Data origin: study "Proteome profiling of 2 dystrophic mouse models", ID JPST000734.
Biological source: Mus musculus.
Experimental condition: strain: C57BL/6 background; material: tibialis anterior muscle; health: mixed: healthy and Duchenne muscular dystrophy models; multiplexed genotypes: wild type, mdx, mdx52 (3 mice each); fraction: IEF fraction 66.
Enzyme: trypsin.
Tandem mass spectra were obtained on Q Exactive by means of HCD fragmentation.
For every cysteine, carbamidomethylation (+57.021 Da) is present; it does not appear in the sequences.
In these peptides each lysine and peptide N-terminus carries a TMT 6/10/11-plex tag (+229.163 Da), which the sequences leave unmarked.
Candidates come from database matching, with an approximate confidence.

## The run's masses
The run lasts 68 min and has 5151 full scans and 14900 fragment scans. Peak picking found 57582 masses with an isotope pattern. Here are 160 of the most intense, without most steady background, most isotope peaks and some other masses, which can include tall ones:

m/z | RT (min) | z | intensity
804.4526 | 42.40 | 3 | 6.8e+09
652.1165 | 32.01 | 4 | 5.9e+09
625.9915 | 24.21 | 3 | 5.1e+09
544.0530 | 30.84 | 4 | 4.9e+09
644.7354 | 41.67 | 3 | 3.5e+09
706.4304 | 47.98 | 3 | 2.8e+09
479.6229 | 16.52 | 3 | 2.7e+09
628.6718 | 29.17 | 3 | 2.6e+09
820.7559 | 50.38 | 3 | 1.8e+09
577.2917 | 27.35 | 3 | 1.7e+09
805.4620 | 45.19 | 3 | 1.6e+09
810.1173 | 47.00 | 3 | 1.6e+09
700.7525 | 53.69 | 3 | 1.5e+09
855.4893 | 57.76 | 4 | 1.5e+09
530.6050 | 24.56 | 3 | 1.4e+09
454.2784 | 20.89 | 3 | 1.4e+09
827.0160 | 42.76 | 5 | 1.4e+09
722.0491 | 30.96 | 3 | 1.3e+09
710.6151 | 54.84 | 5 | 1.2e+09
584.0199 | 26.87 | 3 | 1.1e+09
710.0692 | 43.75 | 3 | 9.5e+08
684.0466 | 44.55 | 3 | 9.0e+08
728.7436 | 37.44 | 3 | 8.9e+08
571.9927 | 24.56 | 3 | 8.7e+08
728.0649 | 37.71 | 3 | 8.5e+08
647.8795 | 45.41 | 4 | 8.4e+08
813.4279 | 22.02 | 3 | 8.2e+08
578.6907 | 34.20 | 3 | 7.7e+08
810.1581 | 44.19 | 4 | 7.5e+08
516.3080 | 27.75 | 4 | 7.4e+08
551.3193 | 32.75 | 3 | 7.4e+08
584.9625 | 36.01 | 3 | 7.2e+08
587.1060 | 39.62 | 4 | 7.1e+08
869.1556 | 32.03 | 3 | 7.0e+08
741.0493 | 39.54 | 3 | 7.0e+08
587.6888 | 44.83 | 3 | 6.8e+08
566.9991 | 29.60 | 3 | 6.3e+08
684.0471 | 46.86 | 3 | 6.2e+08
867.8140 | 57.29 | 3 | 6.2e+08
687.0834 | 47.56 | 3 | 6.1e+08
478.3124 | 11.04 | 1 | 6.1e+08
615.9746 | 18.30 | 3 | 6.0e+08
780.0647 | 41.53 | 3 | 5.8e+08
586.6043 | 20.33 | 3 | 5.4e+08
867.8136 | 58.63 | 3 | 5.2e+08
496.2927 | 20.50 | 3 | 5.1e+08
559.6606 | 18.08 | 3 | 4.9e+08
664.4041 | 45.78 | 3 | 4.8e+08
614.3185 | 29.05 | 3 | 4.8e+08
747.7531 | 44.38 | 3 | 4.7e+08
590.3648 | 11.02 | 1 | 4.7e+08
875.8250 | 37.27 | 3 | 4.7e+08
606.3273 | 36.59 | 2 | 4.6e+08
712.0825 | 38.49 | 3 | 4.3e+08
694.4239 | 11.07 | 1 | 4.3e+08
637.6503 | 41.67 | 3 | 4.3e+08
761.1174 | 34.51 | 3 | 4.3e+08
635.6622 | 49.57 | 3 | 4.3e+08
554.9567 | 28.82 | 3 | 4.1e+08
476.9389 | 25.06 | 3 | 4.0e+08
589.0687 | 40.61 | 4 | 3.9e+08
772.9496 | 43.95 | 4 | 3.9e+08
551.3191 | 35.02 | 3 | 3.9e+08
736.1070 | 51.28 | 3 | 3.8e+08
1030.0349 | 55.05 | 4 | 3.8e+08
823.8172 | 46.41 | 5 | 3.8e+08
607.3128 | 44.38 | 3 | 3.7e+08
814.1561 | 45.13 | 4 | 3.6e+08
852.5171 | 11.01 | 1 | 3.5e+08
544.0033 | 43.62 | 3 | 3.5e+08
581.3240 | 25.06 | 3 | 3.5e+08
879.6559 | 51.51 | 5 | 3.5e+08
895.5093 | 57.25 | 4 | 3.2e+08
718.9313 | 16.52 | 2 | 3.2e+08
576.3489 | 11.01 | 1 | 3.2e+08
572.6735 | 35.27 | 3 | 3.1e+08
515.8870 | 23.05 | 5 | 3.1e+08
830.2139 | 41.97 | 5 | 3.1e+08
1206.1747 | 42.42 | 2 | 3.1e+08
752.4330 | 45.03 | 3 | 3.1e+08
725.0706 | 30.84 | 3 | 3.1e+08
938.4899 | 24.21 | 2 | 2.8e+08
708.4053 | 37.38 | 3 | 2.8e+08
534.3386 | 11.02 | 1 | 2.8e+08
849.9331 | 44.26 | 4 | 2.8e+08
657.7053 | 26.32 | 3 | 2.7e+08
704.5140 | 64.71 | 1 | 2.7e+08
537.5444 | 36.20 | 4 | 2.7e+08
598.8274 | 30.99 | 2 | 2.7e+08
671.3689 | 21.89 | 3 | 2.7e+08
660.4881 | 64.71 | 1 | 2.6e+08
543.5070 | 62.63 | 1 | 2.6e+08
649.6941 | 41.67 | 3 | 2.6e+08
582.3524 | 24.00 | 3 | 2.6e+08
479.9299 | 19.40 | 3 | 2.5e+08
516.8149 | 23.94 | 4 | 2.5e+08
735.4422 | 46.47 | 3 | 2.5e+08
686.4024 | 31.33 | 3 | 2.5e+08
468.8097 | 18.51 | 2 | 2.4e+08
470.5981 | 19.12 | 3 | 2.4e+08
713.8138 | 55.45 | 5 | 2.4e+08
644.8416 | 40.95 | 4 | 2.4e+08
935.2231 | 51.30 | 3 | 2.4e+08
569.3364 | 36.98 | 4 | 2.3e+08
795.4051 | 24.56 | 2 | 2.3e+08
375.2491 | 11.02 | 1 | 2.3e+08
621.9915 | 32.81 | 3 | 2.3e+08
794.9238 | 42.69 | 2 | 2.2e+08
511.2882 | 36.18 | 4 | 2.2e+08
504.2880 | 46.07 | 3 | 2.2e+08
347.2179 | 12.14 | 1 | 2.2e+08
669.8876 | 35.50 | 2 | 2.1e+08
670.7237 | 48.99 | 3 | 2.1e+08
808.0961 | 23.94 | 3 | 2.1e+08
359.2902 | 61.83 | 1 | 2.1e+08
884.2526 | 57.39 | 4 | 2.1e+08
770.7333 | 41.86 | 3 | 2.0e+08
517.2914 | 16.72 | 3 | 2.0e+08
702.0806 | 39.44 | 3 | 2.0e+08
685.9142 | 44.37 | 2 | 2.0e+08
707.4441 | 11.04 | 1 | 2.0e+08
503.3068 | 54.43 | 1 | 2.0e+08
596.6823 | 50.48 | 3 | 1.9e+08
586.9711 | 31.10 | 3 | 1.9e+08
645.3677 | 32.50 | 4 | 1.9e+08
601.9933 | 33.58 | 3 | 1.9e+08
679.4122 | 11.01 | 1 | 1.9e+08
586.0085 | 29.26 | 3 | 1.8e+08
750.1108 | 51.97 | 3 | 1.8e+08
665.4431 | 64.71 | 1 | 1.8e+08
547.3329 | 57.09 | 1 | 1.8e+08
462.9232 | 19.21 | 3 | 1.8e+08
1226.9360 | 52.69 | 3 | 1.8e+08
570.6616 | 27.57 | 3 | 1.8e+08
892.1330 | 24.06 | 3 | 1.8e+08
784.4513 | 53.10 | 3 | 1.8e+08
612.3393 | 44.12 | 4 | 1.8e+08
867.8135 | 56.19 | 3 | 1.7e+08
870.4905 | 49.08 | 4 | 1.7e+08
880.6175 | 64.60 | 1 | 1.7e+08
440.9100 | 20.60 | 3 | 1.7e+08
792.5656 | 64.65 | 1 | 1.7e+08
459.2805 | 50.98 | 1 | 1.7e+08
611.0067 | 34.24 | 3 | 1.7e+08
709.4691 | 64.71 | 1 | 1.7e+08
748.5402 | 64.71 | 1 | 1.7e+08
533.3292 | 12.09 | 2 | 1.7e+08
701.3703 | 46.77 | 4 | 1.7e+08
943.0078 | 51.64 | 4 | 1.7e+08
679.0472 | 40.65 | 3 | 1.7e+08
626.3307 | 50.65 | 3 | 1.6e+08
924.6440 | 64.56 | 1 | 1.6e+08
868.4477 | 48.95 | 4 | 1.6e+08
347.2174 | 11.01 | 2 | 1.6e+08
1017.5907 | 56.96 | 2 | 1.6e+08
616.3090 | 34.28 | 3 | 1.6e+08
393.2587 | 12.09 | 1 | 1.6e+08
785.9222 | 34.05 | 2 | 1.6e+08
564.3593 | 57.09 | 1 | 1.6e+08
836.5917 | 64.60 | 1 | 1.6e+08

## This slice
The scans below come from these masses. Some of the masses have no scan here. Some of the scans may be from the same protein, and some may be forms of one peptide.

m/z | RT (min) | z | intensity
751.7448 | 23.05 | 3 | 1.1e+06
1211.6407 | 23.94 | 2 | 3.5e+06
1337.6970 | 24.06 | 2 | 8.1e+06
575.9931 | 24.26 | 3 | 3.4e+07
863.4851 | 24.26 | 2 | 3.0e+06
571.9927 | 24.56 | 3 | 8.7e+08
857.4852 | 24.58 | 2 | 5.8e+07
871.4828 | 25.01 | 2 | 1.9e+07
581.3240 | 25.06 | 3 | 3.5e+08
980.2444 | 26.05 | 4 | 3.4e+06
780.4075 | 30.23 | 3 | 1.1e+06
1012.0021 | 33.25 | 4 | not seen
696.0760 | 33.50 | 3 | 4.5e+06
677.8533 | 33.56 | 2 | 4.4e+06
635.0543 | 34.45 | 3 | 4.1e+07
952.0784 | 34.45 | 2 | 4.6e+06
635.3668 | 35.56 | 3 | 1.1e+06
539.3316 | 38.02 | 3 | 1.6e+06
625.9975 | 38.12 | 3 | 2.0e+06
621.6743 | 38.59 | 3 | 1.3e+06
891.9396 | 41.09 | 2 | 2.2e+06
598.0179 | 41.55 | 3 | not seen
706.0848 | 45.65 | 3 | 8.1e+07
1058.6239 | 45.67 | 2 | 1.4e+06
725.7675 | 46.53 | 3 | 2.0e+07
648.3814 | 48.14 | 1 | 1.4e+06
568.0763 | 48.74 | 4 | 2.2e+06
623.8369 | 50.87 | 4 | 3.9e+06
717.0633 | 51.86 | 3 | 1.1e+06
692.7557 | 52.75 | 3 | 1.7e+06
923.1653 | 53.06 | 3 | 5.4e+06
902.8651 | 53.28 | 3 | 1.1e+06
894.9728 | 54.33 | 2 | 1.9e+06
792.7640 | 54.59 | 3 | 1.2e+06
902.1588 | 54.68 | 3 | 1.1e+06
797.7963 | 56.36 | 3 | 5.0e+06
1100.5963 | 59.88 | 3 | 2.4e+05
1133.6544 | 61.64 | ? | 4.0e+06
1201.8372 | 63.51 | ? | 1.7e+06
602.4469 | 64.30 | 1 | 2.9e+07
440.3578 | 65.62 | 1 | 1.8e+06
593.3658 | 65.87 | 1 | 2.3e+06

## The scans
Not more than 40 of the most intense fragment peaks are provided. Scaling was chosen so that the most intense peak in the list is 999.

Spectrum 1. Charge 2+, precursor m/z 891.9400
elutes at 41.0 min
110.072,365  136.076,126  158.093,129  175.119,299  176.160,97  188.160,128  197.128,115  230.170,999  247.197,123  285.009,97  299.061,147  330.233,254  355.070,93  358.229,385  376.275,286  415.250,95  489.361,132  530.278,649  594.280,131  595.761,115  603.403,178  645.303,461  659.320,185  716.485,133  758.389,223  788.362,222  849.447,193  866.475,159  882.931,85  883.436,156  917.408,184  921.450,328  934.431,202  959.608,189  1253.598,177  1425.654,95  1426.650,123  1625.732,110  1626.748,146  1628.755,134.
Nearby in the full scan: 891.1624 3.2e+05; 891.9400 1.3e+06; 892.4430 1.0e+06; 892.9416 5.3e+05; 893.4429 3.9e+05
Peptide call: QGDEEEW[Trp->Kynurenin]TIVSTR (80%)
Source protein: Titin (Ttn, A2ASS6), if the peptide is right
Labelled peaks:
230.170 cleaved tag
530.278 b3+
358.229 b1+
175.119 y1+
330.233 a1+
788.362 b5+
849.447 y7-NH3+
659.320 b4+
917.408 b6+
1253.598 y10+
866.475 y7+
883.436 p-H2O++ isotope
158.093 y1-NH3+
1426.650 y12+ isotope
415.250 b2+
1425.654 y12+
882.931 p-H2O++

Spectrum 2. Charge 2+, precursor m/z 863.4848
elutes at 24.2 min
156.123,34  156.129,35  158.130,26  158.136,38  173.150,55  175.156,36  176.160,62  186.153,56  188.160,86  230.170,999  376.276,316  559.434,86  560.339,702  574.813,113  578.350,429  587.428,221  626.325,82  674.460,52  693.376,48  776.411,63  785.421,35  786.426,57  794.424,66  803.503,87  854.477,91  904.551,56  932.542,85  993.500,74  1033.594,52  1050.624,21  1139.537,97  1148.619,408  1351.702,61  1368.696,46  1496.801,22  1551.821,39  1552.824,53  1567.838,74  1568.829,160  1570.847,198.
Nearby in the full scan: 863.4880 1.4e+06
Peptide call: KSEETDW[Oxidation]K (90%)
Source protein: Titin (Ttn, A2ASS6)
Labelled peaks:
230.170 cleaved tag
560.339 y2-H2O+
578.350 y2+
1148.619 b6+
376.276 y1+
587.428 b1+
574.813 b6++
1139.537 y7+
854.477 p-H2O++
803.503 b3+
559.434 a1+
932.542 b4+
794.424 y4+
776.411 y4-H2O+
904.551 a4+
674.460 b2+
1033.594 b5+
693.376 y3+

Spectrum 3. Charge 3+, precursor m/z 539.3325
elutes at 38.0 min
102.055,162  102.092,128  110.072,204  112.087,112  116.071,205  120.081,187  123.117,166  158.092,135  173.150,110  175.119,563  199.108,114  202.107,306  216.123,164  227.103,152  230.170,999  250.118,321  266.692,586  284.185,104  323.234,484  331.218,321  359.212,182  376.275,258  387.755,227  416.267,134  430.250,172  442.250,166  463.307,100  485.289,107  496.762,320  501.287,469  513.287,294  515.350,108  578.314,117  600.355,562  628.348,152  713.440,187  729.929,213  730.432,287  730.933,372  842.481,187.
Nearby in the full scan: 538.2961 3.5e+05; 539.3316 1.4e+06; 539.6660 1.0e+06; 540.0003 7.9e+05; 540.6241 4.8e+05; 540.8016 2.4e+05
Peptide call: EAAVLELEKR (99%)
Source protein: Tyrosine-protein kinase Fer (Fer, P70451)
Labelled peaks:
230.170 cleaved tag
266.692 y2++
175.119 y1+
600.355 b4+
501.287 b3+
387.755 y4++
713.440 b5+
842.481 b6+
359.212 b1+
430.250 b2+
102.055 immonium E
158.092 y1-NH3+
112.087 immonium R-NH3
515.350 y2-NH3+

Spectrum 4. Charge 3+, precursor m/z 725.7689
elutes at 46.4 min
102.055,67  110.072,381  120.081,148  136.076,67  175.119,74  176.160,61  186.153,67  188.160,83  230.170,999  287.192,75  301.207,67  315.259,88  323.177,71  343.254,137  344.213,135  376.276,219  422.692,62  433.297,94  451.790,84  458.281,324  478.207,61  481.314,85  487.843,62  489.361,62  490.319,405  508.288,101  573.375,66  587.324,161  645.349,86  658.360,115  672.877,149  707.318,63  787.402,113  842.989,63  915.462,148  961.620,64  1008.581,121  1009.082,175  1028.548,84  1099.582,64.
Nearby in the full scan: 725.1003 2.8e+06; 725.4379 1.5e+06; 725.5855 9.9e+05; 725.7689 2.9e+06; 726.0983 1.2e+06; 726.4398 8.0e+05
Peptide call: LDEEIAQKNNALK selected as M+2 (98%)
Source protein: Myosin-11 (Myh11, O08638)
Labelled peaks:
230.170 cleaved tag
458.281 b2+
376.276 y1+
587.324 b3+
343.254 b1+
315.259 a1+
1028.548 b7+
102.055 immonium E
573.375 y6++
489.361 y2+

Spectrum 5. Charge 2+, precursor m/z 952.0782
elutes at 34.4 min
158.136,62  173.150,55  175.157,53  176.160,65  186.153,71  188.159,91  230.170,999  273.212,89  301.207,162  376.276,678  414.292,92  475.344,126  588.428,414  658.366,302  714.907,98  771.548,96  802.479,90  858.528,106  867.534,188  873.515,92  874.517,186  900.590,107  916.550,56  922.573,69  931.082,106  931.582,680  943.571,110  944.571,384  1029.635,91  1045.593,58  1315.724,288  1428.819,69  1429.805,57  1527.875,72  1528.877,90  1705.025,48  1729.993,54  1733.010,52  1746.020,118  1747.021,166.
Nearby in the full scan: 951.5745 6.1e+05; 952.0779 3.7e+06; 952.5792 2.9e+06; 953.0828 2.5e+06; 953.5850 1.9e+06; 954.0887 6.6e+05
Peptide call: ALKEEGNDLVK (99%)
Source protein: Mitochondrial import receptor subunit TOM34 (Tomm34, Q9CYG7)
Labelled peaks:
230.170 cleaved tag
376.276 y1+
588.428 y3+
658.366 b8++
1315.724 b8+
874.517 y6+
301.207 b1+
475.344 y2+
943.571 p-NH3++
900.590 b4+
714.907 b9++
771.548 b3+
414.292 b2+
1029.635 b5+
1528.877 b10+ isotope
273.212 a1+
1527.875 b10+
1428.819 b9+

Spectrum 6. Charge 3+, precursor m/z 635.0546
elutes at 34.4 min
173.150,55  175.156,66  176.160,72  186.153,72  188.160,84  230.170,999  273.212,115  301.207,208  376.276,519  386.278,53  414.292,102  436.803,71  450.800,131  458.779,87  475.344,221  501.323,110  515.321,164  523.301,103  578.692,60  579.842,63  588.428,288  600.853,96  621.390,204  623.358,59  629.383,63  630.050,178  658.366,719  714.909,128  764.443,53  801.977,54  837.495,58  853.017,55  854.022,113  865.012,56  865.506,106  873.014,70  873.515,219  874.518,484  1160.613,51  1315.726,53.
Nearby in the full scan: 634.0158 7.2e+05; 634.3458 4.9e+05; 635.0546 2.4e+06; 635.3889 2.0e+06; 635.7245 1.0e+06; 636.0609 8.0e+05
Same neutral mass as scan 5, at another charge and at about the same time. Recurring here: scan 5's b2+, b8+, b8++, b9++, y1+, y2+, y3+ and y6+.
Peptide call: ALKEEGNDLVK (99%)
Source protein: Mitochondrial import receptor subunit TOM34 (Tomm34, Q9CYG7)
Labelled peaks:
230.170 cleaved tag
658.366 b8++
376.276 y1+
874.518 y6+
588.428 y3+
475.344 y2+
301.207 b1+
515.321 b5++
450.800 b4++
714.909 b9++
273.212 a1+
414.292 b2+
600.853 b7++
629.383 p-NH3+++
801.977 y10++
1315.726 b8+
386.278 b3++
764.443 b10++

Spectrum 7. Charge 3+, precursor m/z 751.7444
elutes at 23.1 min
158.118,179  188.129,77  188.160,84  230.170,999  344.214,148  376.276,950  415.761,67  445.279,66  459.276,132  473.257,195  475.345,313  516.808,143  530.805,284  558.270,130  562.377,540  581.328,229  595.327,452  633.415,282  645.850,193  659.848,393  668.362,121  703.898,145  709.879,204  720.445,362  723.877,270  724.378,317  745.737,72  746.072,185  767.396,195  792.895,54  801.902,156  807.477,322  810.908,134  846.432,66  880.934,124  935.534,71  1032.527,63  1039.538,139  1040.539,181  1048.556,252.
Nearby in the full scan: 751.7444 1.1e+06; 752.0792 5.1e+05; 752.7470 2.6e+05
Peptide call: NEKSE[Methyl]EEQSSASVK (80%) or NEKSEE[Methyl]EQSSASVK (5%)
Localization is not certain.
Source protein: Heterogeneous nuclear ribonucleoproteins C1/C2 (Hnrnpc, Q9Z204)
Labelled peaks, taking the likeliest candidate:
230.170 cleaved tag
376.276 y1+
562.377 y3+
595.327 b6++
659.848 b7++
720.445 y5+
807.477 y6+
724.378 b8++ isotope
475.345 y2+
530.805 b5++
633.415 y4+
723.877 b8++
473.257 b2+
767.396 b9++
746.072 p-NH3+++
801.902 b10-H2O++
344.214 b1+
810.908 b10++
459.276 b4++
880.934 b12-H2O++
745.737 p-H2O+++
935.534 y7+
415.761 b3++
846.432 b11++

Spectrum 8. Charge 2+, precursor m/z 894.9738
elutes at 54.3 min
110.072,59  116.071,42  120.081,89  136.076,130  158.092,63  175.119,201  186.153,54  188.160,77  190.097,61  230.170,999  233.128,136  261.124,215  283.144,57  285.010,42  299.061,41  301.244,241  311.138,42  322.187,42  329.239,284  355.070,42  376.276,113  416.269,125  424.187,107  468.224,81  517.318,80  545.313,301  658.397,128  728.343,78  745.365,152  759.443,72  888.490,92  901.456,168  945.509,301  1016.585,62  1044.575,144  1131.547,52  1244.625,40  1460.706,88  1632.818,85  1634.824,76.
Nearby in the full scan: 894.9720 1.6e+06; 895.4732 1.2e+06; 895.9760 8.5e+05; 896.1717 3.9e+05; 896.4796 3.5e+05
Peptide call: VSELTEGVPYYFR (99%)
Source protein: Titin (Ttn, A2ASS6)
Labelled peaks:
230.170 cleaved tag
945.509 b7+
545.313 b3+
329.239 b1+
301.244 a1+
261.124 internal PY
175.119 y1+
901.456 y7+
745.365 y5+
1044.575 b8+
233.128 internal PY-CO
136.076 immonium Y
658.397 b4+
416.269 b2+
424.187 internal PYY
888.490 b6+
120.081 immonium F
1460.706 y12+
468.224 y3-NH3+
517.318 a3+
728.343 y5-NH3+
759.443 b5+
158.092 y1-NH3+
1016.585 a8+
283.144 internal YF-CO
1131.547 y9+
311.138 internal YF
322.187 y2+
1244.625 y10+

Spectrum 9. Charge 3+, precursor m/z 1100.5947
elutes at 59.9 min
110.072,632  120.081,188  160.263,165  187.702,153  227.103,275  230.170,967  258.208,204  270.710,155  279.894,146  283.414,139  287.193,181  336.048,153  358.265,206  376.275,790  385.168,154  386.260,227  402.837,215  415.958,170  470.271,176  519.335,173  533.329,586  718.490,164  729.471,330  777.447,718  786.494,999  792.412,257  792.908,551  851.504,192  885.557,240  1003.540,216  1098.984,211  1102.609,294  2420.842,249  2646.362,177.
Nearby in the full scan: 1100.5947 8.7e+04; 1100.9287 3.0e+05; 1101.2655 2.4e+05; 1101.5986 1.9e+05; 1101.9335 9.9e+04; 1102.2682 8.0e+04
Peptide call: GVFPFPEVSQHELSEINQFVGPLE[Methyl]K (90%)
Source protein: Complex I assembly factor ACAD9, mitochondrial (Acad9, Q8JZN5)
Labelled peaks:
786.494 y5+
230.170 cleaved tag
376.275 y1+
777.447 b5+
110.072 immonium H
533.329 b3+
729.471 y4+
1102.609 b8+
227.103 internal PE
792.412 b12++
885.557 y6+
386.260 b2+
1003.540 b7+
358.265 a2+
120.081 immonium F
287.193 b1+
519.335 y2+

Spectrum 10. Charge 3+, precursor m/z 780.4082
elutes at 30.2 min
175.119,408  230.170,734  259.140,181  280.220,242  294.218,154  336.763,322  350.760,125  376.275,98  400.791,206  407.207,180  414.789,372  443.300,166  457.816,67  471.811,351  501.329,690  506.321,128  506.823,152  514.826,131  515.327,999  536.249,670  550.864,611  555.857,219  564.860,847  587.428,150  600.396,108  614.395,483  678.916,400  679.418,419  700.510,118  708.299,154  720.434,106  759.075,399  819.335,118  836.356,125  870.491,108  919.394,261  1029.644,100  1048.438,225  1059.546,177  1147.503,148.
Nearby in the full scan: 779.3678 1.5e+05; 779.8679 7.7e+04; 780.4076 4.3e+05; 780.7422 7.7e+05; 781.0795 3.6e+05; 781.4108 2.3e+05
Peptide call: KIQGGSVVEM[Oxidation]QGDEMTR (99%)
Source protein: Isocitrate dehydrogenase [NADP] cytoplasmic (Idh1, O88844)
Labelled peaks:
515.327 b6++
564.860 b7++
230.170 cleaved tag
536.249 y4+
614.395 b8++
679.418 b9++ isotope
175.119 y1+
678.916 b9++
759.075 p-CH4SO+++
414.789 b3++
471.811 b5++
919.394 y8-CH4SO+
1048.438 y9-CH4SO+
555.857 b7-H2O++
259.140 y2-NH3+
407.207 y3+
443.300 b4++
294.218 b1++
708.299 y6+
506.823 b6-H2O++ isotope
587.428 b1+
1147.503 y10-CH4SO+
506.321 b6-H2O++
350.760 b2++
836.356 y7+
819.335 y7-NH3+
700.510 b2+
1029.644 b6+

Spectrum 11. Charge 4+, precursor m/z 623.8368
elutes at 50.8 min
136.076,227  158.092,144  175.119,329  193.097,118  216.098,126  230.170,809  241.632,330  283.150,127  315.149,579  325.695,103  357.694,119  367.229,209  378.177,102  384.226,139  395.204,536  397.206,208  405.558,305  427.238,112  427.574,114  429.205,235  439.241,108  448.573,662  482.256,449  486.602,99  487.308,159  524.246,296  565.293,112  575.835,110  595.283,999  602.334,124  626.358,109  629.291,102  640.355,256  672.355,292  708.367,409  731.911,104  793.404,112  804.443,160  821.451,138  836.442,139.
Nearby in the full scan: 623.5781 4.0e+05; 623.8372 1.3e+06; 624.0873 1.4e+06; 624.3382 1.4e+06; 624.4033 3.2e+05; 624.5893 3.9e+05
Peptide call: HDM[Oxidation]LDKEISQLIAEGYR (99%)
Source protein: DNA repair protein SWI5 homolog (Swi5, Q8K3D3)
Labelled peaks:
595.283 y5+
230.170 cleaved tag
448.573 b7+++
315.149 b3++
395.204 y3+
482.256 b2+
708.367 y6+
241.632 b2++
175.119 y1+
405.558 b6+++
524.246 y4+
672.355 b7++
429.205 b5++
136.076 immonium Y
367.229 b1+
487.308 internal KE
158.092 y1-NH3+
836.442 b10++
821.451 y7+
216.098 internal SQ
602.334 internal DKE
565.293 b3-CH4SO+
793.404 b5-CH4SO+
378.177 y3-NH3+
629.291 b3+

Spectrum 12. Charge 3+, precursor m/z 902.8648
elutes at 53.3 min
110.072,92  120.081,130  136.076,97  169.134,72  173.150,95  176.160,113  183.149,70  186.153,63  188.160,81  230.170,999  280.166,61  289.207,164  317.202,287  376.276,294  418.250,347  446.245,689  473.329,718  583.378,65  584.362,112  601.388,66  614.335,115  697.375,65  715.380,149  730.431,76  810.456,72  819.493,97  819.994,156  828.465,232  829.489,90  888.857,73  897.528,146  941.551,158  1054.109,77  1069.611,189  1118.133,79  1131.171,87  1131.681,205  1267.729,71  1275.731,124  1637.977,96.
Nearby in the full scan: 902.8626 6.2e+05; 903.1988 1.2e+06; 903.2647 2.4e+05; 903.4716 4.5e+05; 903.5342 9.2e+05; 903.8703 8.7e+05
Peptide call: SEPATLLQPVTIREIVEQPK (99%)
Source protein: Myosin-binding protein C, fast-type (Mybpc2, Q5XKE0)
Labelled peaks:
230.170 cleaved tag
473.329 y2+
446.245 b2+
418.250 a2+
376.276 y1+
317.202 b1+
828.465 b6+
1131.681 y18++ isotope
1069.611 b8+
289.207 a1+
941.551 b7+
819.994 y12++ isotope
715.380 b5+
614.335 b4+
584.362 y3-NH3+
819.493 y12++
1637.977 y12+
1131.171 y18++
730.431 y4+
810.456 b6-H2O+
601.388 y3+
697.375 b5-H2O+
583.378 y3-H2O+

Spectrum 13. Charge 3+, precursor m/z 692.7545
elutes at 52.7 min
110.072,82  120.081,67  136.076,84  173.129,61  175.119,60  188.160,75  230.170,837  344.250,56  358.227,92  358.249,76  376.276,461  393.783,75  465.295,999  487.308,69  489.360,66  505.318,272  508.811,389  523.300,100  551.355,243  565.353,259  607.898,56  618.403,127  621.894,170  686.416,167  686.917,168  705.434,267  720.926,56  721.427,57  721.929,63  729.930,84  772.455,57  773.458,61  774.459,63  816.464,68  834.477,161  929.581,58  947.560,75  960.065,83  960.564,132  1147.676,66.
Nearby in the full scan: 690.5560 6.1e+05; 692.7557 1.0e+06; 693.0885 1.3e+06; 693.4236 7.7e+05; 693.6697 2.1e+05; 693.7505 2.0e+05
Peptide call: QKVDSLLESLEK (99%)
Source protein: Heterogeneous nuclear ribonucleoproteins C1/C2 (Hnrnpc, Q9Z204)
Labelled peaks:
465.295 b4++
230.170 cleaved tag
376.276 y1+
508.811 b5++
505.318 y2+
705.434 y4+
565.353 b6++
621.894 b7++
686.917 b8++ isotope
686.416 b8++
834.477 y5+
618.403 y3+
358.227 b1+
729.930 b9++
358.249 b2++
947.560 y6+
487.308 y2-H2O+
816.464 y5-H2O+
1147.676 y8+
721.929 b9-H2O++ 2nd isotope
929.581 b4+
721.427 b9-H2O++ isotope
720.926 b9-H2O++

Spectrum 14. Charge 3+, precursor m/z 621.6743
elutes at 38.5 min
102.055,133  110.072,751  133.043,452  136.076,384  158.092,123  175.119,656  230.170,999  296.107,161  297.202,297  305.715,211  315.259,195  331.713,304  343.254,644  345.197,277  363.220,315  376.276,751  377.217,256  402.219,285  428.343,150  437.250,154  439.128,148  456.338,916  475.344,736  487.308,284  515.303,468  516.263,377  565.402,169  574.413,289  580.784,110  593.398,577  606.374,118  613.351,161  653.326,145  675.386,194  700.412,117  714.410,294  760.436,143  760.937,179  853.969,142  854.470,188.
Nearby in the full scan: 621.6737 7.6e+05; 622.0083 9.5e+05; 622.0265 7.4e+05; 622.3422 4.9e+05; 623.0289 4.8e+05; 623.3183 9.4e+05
Peptide call: LIHCYDEEVVK (99%)
Source protein: C-Jun-amino-terminal kinase-interacting protein 3 (Mapk8ip3, Q9ESN9)
Labelled peaks:
230.170 cleaved tag
456.338 b2+
110.072 immonium H
376.276 y1+
475.344 y2+
343.254 b1+
593.398 b3+
133.043 immonium C(cam)
136.076 immonium Y
516.263 b6++
297.202 b3++
574.413 y3+
377.217 b4++
315.259 a1+
565.402 a3+
428.343 a2+
439.128 internal CYD
102.055 immonium E
580.784 b7++

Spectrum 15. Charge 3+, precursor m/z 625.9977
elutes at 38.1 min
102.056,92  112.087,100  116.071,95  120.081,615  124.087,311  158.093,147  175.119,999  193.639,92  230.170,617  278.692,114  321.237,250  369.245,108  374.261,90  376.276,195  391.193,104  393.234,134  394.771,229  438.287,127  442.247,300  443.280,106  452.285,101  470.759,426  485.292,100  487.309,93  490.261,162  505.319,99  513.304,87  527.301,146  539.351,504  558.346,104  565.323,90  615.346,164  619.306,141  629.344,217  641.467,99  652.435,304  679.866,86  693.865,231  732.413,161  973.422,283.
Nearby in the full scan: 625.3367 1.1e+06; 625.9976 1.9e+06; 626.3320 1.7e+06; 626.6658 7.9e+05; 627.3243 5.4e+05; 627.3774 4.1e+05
Peptide call: RIGIFSE[Dehydrated]NEEVTDR (35%) or RIGIFSENE[Dehydrated]EVTDR (35%) or RIGIFS[Dehydrated]ENEEVTDR (15%)
Localization is not certain.
Source protein: Sarcoplasmic/endoplasmic reticulum calcium ATPase 1 (Atp2a1, Q8R429)
Labelled peaks, taking the likeliest candidate:
175.119 y1+
230.170 cleaved tag
120.081 immonium F
539.351 b3-NH3+
652.435 b4-NH3+
973.422 y8+
693.865 b10++
629.344 b9++
490.261 y4+
158.093 y1-NH3+
619.306 y5+
278.692 b3++
443.280 b6-H2O++
391.193 y3+
452.285 b6++
112.087 immonium R-NH3
193.639 b1++
102.056 immonium E

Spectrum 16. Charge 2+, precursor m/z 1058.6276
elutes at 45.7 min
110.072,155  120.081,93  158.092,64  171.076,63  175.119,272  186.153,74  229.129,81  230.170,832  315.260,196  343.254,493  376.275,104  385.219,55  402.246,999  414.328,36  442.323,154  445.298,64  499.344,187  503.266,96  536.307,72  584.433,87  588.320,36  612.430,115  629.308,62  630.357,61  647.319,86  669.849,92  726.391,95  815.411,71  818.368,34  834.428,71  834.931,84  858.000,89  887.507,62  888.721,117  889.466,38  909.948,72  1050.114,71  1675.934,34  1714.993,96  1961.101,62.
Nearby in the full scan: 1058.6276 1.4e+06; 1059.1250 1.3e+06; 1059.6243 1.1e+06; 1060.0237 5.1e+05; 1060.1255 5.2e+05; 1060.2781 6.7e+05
Peptide call: LVGLTGTKEEIDGVAR (90%)
Source protein: Protein SCO1 homolog, mitochondrial (Sco1, Q5SUC9)
Labelled peaks:
402.246 y4+
230.170 cleaved tag
343.254 b1+
175.119 y1+
315.260 a1+
499.344 b3+
442.323 b2+
612.430 b4+
1714.993 b12+
858.000 b12++
584.433 a4+
229.129 y2-NH3+
1050.114 p-NH3++
158.092 y1-NH3+
887.507 y15++
630.357 y6+
385.219 y4-NH3+
414.328 a2+

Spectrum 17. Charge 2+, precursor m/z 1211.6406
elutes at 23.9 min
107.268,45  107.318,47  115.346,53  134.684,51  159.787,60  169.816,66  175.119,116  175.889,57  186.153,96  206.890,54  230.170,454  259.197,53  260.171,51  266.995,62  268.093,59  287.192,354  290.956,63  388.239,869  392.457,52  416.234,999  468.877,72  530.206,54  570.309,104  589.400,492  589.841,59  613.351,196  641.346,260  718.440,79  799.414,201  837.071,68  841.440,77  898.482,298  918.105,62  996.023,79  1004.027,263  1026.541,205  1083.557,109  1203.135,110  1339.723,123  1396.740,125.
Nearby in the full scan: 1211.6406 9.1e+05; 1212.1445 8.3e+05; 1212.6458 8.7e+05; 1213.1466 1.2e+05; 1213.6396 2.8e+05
Peptide call: GEPGATGVQGPP[Oxidation]GPAGEEGKR (65%)
Source protein: Collagen alpha-1(I) chain (Col1a1, P11087), if the peptide is right
Labelled peaks:
416.234 b2+
388.239 a2+
589.400 y3+
230.170 cleaved tag
287.192 b1+
898.482 b8+
1004.027 y19++
641.346 b5+
1026.541 b9+
799.414 b7+
613.351 a5+
1396.740 y12+
1339.723 y11+
175.119 y1+
1203.135 p-NH3++
1083.557 b10+
570.309 b4+
718.440 y4+
259.197 a1+

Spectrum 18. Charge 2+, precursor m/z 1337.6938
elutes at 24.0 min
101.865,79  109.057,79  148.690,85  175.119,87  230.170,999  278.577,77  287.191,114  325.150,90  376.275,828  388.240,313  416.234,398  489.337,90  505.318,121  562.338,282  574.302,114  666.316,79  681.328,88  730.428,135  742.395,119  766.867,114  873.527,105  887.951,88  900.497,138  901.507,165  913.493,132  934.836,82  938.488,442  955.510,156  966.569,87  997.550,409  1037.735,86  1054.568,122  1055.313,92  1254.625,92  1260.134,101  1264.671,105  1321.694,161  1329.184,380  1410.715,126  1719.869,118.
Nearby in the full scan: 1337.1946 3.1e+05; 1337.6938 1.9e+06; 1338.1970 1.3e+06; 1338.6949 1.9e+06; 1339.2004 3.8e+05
Peptide call: GETGPAGRP[Oxidation]GEVGPP[Oxidation]GPP[Oxidation]GPAGEK (70%)
Source protein: Collagen alpha-1(I) chain (Col1a1, P11087), if the peptide is right
Labelled peaks:
230.170 cleaved tag
376.275 y1+
938.488 y17++
997.550 y8+
416.234 b2+
1329.184 p-NH3++
388.240 a2+
562.338 y3+
1321.694 y12+
955.510 b8+
900.497 y7+
730.428 y5+
1410.715 b13+
1054.568 y9+
505.318 y2+
742.395 b6+
1719.869 y16+
287.191 b1+
574.302 b4+
1264.671 y11+
1254.625 b11+
325.150 internal GPP[Oxidation]G
887.951 b17++

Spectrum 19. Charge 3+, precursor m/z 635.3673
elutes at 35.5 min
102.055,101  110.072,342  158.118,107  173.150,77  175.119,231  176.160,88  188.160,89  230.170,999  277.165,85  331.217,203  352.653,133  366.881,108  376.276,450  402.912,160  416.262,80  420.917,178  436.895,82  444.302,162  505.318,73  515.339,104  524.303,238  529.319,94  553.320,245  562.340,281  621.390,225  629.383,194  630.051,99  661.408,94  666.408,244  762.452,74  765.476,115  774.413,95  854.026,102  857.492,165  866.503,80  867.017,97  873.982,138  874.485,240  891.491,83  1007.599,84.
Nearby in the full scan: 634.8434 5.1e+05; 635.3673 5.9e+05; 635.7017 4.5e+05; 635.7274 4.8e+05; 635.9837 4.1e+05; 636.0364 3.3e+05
Peptide call: TLANLDRETVGEK (99%)
Source protein: Protein SERAC1 (Serac1, Q3U213)
Labelled peaks:
230.170 cleaved tag
376.276 y1+
562.340 y3+
524.303 y7++
331.217 b1+
629.383 b4+
857.492 b6+
444.302 b2+
515.339 b3+
102.055 immonium E
661.408 y4+
891.491 y6+
762.452 y5+
505.318 y2+

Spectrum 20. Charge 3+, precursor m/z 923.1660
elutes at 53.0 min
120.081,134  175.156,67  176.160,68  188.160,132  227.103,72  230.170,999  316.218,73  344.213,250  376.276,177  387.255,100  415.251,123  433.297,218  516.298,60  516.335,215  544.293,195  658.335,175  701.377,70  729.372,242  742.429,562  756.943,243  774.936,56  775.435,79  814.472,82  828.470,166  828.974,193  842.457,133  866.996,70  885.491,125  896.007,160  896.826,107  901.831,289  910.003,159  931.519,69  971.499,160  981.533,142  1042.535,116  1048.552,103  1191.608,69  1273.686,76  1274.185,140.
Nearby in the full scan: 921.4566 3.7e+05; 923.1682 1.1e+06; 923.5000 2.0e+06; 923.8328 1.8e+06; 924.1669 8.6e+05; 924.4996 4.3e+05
Peptide call: NAENAIEALKE[Methyl]YE[Methyl]PEM[Oxidation]GK (70%) or NAENAIEALKE[Methyl]YEPE[Methyl]M[Oxidation]GK (10%) or NAENAIEALKE[Methyl]YE[Methyl]P[Oxidation]EMGK (10%)
Localization is not certain.
Source protein: Sarcoplasmic/endoplasmic reticulum calcium ATPase 1 (Atp2a1, Q8R429) (or a close relative)
Labelled peaks, taking the likeliest candidate:
230.170 cleaved tag
742.429 y5-CH4SO+
901.831 p-CH4SO+++
344.213 b1+
756.943 b10++
729.372 b5+
433.297 y2+
516.335 y3-CH4SO+
544.293 b3+
828.974 b11++ isotope
376.276 y1+
658.335 b4+
828.470 b11++
971.499 b7+
910.003 b12++
981.533 b13++
842.457 b6+
885.491 y6-CH4SO+
415.251 b2+
1042.535 b8+
1048.552 y7-CH4SO+
387.255 a2+
316.218 a1+
227.103 internal PE
701.377 a5+
1191.608 y8-CH4SO+
516.298 a3+

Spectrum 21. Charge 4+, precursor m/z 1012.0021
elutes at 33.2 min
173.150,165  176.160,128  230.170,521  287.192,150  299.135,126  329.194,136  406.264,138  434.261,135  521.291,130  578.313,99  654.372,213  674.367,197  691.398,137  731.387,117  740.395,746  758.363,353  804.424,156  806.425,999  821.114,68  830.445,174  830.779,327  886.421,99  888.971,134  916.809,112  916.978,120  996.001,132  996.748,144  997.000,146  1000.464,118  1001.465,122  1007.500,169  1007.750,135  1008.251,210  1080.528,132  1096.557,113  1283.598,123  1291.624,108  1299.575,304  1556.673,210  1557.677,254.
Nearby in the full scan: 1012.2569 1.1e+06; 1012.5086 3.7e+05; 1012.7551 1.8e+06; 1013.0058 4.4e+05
Peptide call: not identified

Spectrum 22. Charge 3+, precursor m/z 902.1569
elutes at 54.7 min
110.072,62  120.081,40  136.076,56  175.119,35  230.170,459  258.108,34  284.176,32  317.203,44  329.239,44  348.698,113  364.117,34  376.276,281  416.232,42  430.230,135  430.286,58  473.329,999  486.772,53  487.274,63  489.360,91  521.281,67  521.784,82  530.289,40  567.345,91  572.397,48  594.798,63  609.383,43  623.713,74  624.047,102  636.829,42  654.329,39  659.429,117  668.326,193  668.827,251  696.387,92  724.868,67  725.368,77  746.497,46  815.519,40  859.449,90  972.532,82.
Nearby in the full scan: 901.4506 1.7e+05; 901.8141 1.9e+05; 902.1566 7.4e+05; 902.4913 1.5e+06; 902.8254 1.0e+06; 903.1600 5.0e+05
Peptide call: SLHEYLSM[Oxidation]ELLQEAGVSVPK (99%)
Source protein: Succinate--CoA ligase [ADP-forming] subunit beta, mitochondrial (Sucla2, Q9Z2I9)
Labelled peaks:
473.329 y2+
230.170 cleaved tag
376.276 y1+
668.827 b9++ isotope
668.326 b9++
430.230 b5++
659.429 y4+
348.698 b4++
696.387 b4+
567.345 b3+
859.449 b5+
521.784 b7-H2O++ isotope
972.532 b6+
725.368 b10++ isotope
521.281 b7-H2O++
724.868 b10++
487.274 b6++ isotope
594.798 b8-H2O++
110.072 immonium H
430.286 b2+
136.076 immonium Y
486.772 b6++
572.397 y3+
317.203 b1+
815.519 y6+
530.289 b7++
258.108 internal QE
364.117 internal SM[Oxidation]E
284.176 b3++

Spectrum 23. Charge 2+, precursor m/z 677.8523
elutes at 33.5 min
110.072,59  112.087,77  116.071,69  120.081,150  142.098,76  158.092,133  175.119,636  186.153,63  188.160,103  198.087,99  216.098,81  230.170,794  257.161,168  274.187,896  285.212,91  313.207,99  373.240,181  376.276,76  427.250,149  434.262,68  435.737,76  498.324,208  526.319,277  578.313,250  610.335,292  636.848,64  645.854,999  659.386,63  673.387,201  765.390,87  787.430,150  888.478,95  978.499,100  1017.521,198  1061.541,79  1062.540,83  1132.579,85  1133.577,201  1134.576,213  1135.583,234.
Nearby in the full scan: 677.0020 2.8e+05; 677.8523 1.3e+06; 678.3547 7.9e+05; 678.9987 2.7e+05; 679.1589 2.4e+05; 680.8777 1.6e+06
Peptide call: M[Oxidation]NVFNTEVR (99%)
Source protein: Sarcoplasmic/endoplasmic reticulum calcium ATPase 1 (Atp2a1, Q8R429)
Labelled peaks:
645.854 p-CH4SO++
274.187 y2+
230.170 cleaved tag
175.119 y1+
526.319 b3-CH4SO+
673.387 b4-CH4SO+
1017.521 b7-CH4SO+
257.161 y2-NH3+
787.430 b5-CH4SO+
120.081 immonium F
427.250 b2-CH4SO+
158.092 y1-NH3+
978.499 y8+
888.478 b6-CH4SO+
765.390 y6+
112.087 immonium R-NH3

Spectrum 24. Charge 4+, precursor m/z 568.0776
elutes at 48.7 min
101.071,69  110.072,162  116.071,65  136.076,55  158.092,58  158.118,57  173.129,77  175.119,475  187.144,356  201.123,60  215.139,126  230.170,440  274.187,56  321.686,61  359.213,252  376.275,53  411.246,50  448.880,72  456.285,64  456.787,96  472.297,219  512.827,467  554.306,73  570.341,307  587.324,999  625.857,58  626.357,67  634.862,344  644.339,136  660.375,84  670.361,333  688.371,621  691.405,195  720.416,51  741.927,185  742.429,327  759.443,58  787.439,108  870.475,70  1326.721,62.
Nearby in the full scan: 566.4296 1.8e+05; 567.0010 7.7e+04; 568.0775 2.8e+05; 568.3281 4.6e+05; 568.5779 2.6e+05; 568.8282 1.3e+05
Peptide call: ELDTVTLEDIKE[Methyl]HVR (90%)
Source protein: 26S proteasome non-ATPase regulatory subunit 3 (Psmd3, P14685)
Labelled peaks:
587.324 b3+
688.371 b4+
175.119 y1+
512.827 y6++
230.170 cleaved tag
187.144 internal TL-CO
634.862 y8++
670.361 b4-H2O+
742.429 y10++ isotope
570.341 y7++
359.213 b1+
472.297 b2+
691.405 y9++
741.927 y10++
110.072 immonium H
215.139 internal TL
787.439 b5+
660.375 a4+
173.129 internal TV-CO
554.306 y4+
870.475 b6-H2O+
626.357 y8-H2O++ isotope
456.285 y5++
201.123 internal TV
625.857 y8-H2O++
759.443 a5+
158.092 y1-NH3+
274.187 y2+
411.246 y3+

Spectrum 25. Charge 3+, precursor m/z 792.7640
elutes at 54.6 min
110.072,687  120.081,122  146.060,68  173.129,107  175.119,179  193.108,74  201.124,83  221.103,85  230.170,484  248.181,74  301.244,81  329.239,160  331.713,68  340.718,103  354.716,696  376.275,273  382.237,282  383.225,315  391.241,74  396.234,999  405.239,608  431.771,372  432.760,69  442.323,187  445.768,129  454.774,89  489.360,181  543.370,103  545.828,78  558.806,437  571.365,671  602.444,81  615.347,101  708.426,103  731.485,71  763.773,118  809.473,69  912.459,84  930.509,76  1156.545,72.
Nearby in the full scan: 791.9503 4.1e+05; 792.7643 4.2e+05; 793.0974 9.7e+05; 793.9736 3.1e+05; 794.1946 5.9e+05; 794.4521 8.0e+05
Peptide call: VLEHTVISLNEGEQYLFR (90%)
Source protein: Titin (Ttn, A2ASS6)
Labelled peaks:
396.234 b5-H2O++
354.716 b4++
110.072 immonium H
571.365 b3+
405.239 b5++
230.170 cleaved tag
442.323 b2+
175.119 y1+
329.239 b1+
445.768 b6-H2O++
120.081 immonium F
173.129 internal TV-CO
543.370 a3+
708.426 b4+
454.774 b6++
912.459 y7+
201.124 internal TV
301.244 a1+
545.828 b8-H2O++
809.473 b5+

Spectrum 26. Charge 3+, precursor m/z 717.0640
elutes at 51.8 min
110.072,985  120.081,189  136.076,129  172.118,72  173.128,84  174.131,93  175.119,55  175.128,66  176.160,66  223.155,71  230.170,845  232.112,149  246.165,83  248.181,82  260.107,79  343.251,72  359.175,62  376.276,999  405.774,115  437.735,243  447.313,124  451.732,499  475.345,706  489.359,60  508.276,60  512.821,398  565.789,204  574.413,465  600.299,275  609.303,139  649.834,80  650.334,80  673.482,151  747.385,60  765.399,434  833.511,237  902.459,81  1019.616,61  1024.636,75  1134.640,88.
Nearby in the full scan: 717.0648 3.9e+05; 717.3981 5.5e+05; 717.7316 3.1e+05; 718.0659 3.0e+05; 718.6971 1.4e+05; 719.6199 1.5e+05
Peptide call: no reliable match

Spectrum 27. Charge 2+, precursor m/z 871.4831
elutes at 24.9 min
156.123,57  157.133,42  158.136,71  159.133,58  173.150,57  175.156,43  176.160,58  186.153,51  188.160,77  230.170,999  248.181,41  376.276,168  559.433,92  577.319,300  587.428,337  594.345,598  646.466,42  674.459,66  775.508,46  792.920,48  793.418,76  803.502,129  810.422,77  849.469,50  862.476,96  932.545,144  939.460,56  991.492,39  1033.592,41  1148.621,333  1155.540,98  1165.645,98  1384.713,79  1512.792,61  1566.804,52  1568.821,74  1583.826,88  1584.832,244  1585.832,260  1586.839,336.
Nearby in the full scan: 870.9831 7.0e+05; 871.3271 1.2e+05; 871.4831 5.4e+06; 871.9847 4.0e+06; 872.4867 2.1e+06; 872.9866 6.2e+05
Relative to scan 2, this peptide measures about 16.00 Da heavier. The peaks in common include that scan's b1+, b2+, b3+, b4+, b5+, b6+ and y1+. Moved by the same mass: scan 2's y2+ to 594.345, y4+ to 810.422, y7+ to 1155.540.
Peptide call: KSEETDW[Dioxidation]K (90%)
Source protein: Titin (Ttn, A2ASS6)
Labelled peaks:
230.170 cleaved tag
594.345 y2+
587.428 b1+
1148.621 b6+
577.319 y2-NH3+
376.276 y1+
932.545 b4+
803.502 b3+
1155.540 y7+
862.476 p-H2O++
559.433 a1+
810.422 y4+
674.459 b2+
939.460 y5+
775.508 a3+
646.466 a2+
1033.592 b5+

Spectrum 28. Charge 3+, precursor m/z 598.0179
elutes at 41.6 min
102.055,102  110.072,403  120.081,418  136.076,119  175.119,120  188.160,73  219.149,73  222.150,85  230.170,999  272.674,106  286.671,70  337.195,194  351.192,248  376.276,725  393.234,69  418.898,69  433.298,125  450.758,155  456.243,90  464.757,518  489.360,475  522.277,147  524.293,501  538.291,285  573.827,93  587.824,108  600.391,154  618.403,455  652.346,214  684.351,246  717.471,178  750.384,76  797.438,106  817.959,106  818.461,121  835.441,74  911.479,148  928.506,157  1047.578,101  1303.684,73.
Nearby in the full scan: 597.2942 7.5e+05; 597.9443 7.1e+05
Peptide call: GREEINFVEIK (99%)
Source protein: Papillary Renal Cell carcinoma (Translocation-associated) (Prcc, Q9EQC8)
Labelled peaks:
230.170 cleaved tag
376.276 y1+
464.757 b6++
489.360 y2+
618.403 y3+
120.081 immonium F
538.291 b7++
351.192 b4++
684.351 b4-NH3+
652.346 b9++
717.471 y4+
928.506 b6+
600.391 y3-H2O+
911.479 b6-NH3+
587.824 b8++
797.438 b5-NH3+
102.055 immonium E
456.243 b6-NH3++
222.150 b2++
1303.684 b9+
286.671 b3++

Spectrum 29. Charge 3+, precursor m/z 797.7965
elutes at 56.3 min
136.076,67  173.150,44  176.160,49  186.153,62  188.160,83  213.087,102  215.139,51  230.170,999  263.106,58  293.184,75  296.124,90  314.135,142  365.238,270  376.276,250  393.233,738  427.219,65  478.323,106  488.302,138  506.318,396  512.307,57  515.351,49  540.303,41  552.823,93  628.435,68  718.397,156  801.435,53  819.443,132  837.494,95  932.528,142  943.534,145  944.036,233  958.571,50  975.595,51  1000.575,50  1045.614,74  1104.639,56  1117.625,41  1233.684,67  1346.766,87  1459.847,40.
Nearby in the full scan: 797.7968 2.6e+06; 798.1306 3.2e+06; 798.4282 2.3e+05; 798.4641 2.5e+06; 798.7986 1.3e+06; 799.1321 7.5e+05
Peptide call: YLPDTLLLEECGLLRK (99%)
Source protein: Catechol O-methyltransferase (Comt, O88587)
Labelled peaks:
230.170 cleaved tag
393.233 b1+
506.318 b2+
365.238 a1+
376.276 y1+
944.036 y14++ isotope
718.397 b4+
943.534 y14++
314.135 internal PDT
932.528 b6+
488.302 y6++
819.443 b5+
478.323 a2+
213.087 internal PD
837.494 y12++
552.823 y7++
296.124 internal PDT-H2O
1346.766 y9+
1045.614 b7+
628.435 y3-NH3+
1233.684 y8+
136.076 immonium Y
427.219 internal LPDT
1104.639 y7+
801.435 b5-H2O+
975.595 y6+
215.139 internal TL
958.571 y6-NH3+
515.351 y2-NH3+
540.303 internal PDTLL
1459.847 y10+

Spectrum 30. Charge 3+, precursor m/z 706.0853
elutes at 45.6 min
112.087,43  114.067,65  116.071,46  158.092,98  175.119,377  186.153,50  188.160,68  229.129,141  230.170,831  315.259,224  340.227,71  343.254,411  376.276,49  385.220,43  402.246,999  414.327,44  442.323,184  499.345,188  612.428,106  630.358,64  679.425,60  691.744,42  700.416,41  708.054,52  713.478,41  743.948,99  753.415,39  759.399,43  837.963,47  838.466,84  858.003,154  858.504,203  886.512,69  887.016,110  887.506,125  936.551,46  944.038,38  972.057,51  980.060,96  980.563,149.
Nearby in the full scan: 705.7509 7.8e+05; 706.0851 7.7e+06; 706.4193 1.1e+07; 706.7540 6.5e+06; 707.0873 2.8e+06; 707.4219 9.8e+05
Same neutral mass as scan 16, in a different charge state and at about the same time. Shared peaks include scan 16's b2+, b3+, b4+, b12++, y1+, y4+, y6+ and y15++.
Peptide call: LVGLTGTKEEIDGVAR (99%)
Source protein: Protein SCO1 homolog, mitochondrial (Sco1, Q5SUC9)
Labelled peaks:
402.246 y4+
230.170 cleaved tag
343.254 b1+
175.119 y1+
315.259 a1+
858.504 b12++ isotope
499.345 b3+
442.323 b2+
858.003 b12++
229.129 y2-NH3+
887.506 y15++
887.016 b13++ isotope
612.428 b4+
743.948 b10++
158.092 y1-NH3+
838.466 y14++ isotope
886.512 b13++
630.358 y6+
679.425 b9++
837.963 y14++
414.327 a2+
112.087 immonium R-NH3
385.220 y4-NH3+
759.399 y7+
713.478 b5+

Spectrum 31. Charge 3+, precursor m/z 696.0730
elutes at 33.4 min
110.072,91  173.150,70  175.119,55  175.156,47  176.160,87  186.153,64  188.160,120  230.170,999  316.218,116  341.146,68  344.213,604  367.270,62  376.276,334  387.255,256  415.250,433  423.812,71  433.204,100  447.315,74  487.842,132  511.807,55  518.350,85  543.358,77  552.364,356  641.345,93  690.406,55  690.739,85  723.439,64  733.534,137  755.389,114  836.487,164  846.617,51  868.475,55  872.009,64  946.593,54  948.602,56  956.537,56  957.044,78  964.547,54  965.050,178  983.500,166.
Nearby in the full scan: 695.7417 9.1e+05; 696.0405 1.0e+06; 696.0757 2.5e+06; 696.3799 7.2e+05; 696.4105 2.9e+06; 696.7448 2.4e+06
Peptide call: NAPENLDEQIKK (99%)
Source protein: Complex I assembly factor ACAD9, mitochondrial (Acad9, Q8JZN5)
Labelled peaks:
230.170 cleaved tag
344.213 b1+
415.250 b2+
552.364 y5++
376.276 y1+
387.255 a2+
983.500 b7+
836.487 y10++
733.534 y2+
487.842 y4++
316.218 a1+
755.389 b5+
641.345 b4+
690.739 p-NH3+++ isotope
543.358 y5-H2O++
423.812 y3++
341.146 internal PEN
872.009 y11++
723.439 y8++
367.270 y2++
690.406 p-NH3+++
868.475 b6+
846.617 y3+

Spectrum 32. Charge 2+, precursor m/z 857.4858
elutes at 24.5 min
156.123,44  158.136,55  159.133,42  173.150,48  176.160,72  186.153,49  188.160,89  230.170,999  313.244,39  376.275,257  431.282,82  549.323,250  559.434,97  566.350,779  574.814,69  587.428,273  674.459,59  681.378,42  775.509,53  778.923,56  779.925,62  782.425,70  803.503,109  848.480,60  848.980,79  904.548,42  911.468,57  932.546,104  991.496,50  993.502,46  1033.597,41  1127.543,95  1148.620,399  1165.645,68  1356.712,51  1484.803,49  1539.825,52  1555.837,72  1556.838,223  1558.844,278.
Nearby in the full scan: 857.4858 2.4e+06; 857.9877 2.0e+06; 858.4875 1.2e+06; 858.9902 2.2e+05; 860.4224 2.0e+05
Against scan 2, the neutral mass is about 12.00 Da lighter. Recurring here: scan 2's b1+, b2+, b3+, b4+, b5+, b6+, b6++ and y1+. Moved by the same mass: scan 2's y2+ to 566.350, y3+ to 681.378, y4+ to 782.425, y7+ to 1127.543.
Peptide call: KSEETDW[Trp->Kynurenin]K (90%)
Source protein: Titin (Ttn, A2ASS6)
Labelled peaks:
230.170 cleaved tag
566.350 y2+
1148.620 b6+
587.428 b1+
376.275 y1+
549.323 y2-NH3+
803.503 b3+
932.546 b4+
559.434 a1+
1127.543 y7+
848.980 p-H2O++ isotope
782.425 y4+
574.814 b6++
848.480 p-H2O++
674.459 b2+
911.468 y5+
775.509 a3+
681.378 y3+
904.548 a4+
1033.597 b5+

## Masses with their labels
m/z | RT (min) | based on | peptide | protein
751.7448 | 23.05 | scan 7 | NEKSE[Methyl]EEQSSASVK (site uncertain) | Hnrnpc
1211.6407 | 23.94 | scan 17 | GEPGATGVQGPP[Oxidation]GPAGEEGKR (uncertain) | Col1a1, if the peptide is right
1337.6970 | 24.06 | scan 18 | GETGPAGRP[Oxidation]GEVGPP[Oxidation]GPP[Oxidation]GPAGEK (uncertain) | Col1a1, if the peptide is right
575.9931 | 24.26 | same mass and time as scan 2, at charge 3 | KSEETDW[Oxidation]K | Ttn
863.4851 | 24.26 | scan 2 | KSEETDW[Oxidation]K | Ttn
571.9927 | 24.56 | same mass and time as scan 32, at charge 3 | KSEETDW[Trp->Kynurenin]K | Ttn
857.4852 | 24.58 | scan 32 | KSEETDW[Trp->Kynurenin]K | Ttn
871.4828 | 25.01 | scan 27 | KSEETDW[Dioxidation]K | Ttn
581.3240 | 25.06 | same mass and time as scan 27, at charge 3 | KSEETDW[Dioxidation]K | Ttn
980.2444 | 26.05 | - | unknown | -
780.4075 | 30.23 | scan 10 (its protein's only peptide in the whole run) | KIQGGSVVEM[Oxidation]QGDEMTR | Idh1 (rests on one peptide)
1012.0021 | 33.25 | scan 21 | unknown | -
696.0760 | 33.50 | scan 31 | NAPENLDEQIKK | Acad9
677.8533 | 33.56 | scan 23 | M[Oxidation]NVFNTEVR | Atp2a1
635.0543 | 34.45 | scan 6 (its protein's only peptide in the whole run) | ALKEEGNDLVK | Tomm34 (rests on one peptide)
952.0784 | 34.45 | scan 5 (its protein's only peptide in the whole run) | ALKEEGNDLVK | Tomm34 (rests on one peptide)
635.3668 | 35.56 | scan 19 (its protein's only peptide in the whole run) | TLANLDRETVGEK | Serac1 (rests on one peptide)
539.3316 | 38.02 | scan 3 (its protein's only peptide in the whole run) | EAAVLELEKR | Fer (rests on one peptide)
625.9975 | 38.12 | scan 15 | RIGIFSE[Dehydrated]NEEVTDR (site uncertain) | Atp2a1
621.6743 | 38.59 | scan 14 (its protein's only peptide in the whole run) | LIHCYDEEVVK | Mapk8ip3 (rests on one peptide)
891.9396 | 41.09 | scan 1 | QGDEEEW[Trp->Kynurenin]TIVSTR (uncertain) | Ttn, if the peptide is right
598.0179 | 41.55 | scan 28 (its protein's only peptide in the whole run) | GREEINFVEIK | Prcc (rests on one peptide)
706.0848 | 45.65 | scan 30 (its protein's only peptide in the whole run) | LVGLTGTKEEIDGVAR | Sco1 (rests on one peptide)
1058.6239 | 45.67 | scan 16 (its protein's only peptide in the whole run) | LVGLTGTKEEIDGVAR | Sco1 (rests on one peptide)
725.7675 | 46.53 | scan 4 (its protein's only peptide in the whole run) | LDEEIAQKNNALK selected as M+2 | Myh11 (rests on one peptide)
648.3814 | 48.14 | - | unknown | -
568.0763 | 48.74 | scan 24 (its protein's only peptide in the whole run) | ELDTVTLEDIKE[Methyl]HVR | Psmd3 (rests on one peptide)
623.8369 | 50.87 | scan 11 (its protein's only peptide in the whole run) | HDM[Oxidation]LDKEISQLIAEGYR | Swi5 (rests on one peptide)
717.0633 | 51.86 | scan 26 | unknown | -
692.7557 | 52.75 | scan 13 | QKVDSLLESLEK | Hnrnpc
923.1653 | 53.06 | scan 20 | NAENAIEALKE[Methyl]YE[Methyl]PEM[Oxidation]GK (site uncertain) | Atp2a1 (or a close relative)
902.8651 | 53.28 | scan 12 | SEPATLLQPVTIREIVEQPK | Mybpc2
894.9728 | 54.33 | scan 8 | VSELTEGVPYYFR | Ttn
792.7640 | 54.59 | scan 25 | VLEHTVISLNEGEQYLFR | Ttn
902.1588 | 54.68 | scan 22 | SLHEYLSM[Oxidation]ELLQEAGVSVPK | Sucla2
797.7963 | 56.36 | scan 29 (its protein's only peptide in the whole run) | YLPDTLLLEECGLLRK | Comt (rests on one peptide)
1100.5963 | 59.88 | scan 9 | GVFPFPEVSQHELSEINQFVGPLE[Methyl]K | Acad9
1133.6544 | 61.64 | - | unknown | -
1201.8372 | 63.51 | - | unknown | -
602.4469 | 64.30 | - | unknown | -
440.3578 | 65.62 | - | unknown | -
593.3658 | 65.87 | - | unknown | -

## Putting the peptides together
- Scans 2, 8, 25, 27 and 32: 3 peptides of Titin (Ttn, A2ASS6). These scans cover residues 27913-27920, 30298-30310 and 31480-31497 of its 35213 residues. Scan 1 may belong here too.
- Scans 7 and 13: 2 peptides of Heterogeneous nuclear ribonucleoproteins C1/C2 (Hnrnpc, Q9Z204). These scans cover residues 206-217 and 238-251 of its 313 residues.
- Scans 9 and 31: 2 peptides of Complex I assembly factor ACAD9, mitochondrial (Acad9, Q8JZN5). These scans cover residues 56-80 and 593-604 of its 625 residues.
- Scans 15, 20 and 23: 3 peptides of Sarcoplasmic/endoplasmic reticulum calcium ATPase 1 (Atp2a1, Q8R429). These scans cover residues 111-128, 452-460 and 638-651 of its 994 residues. 1 of the peptides could also come from a close relative.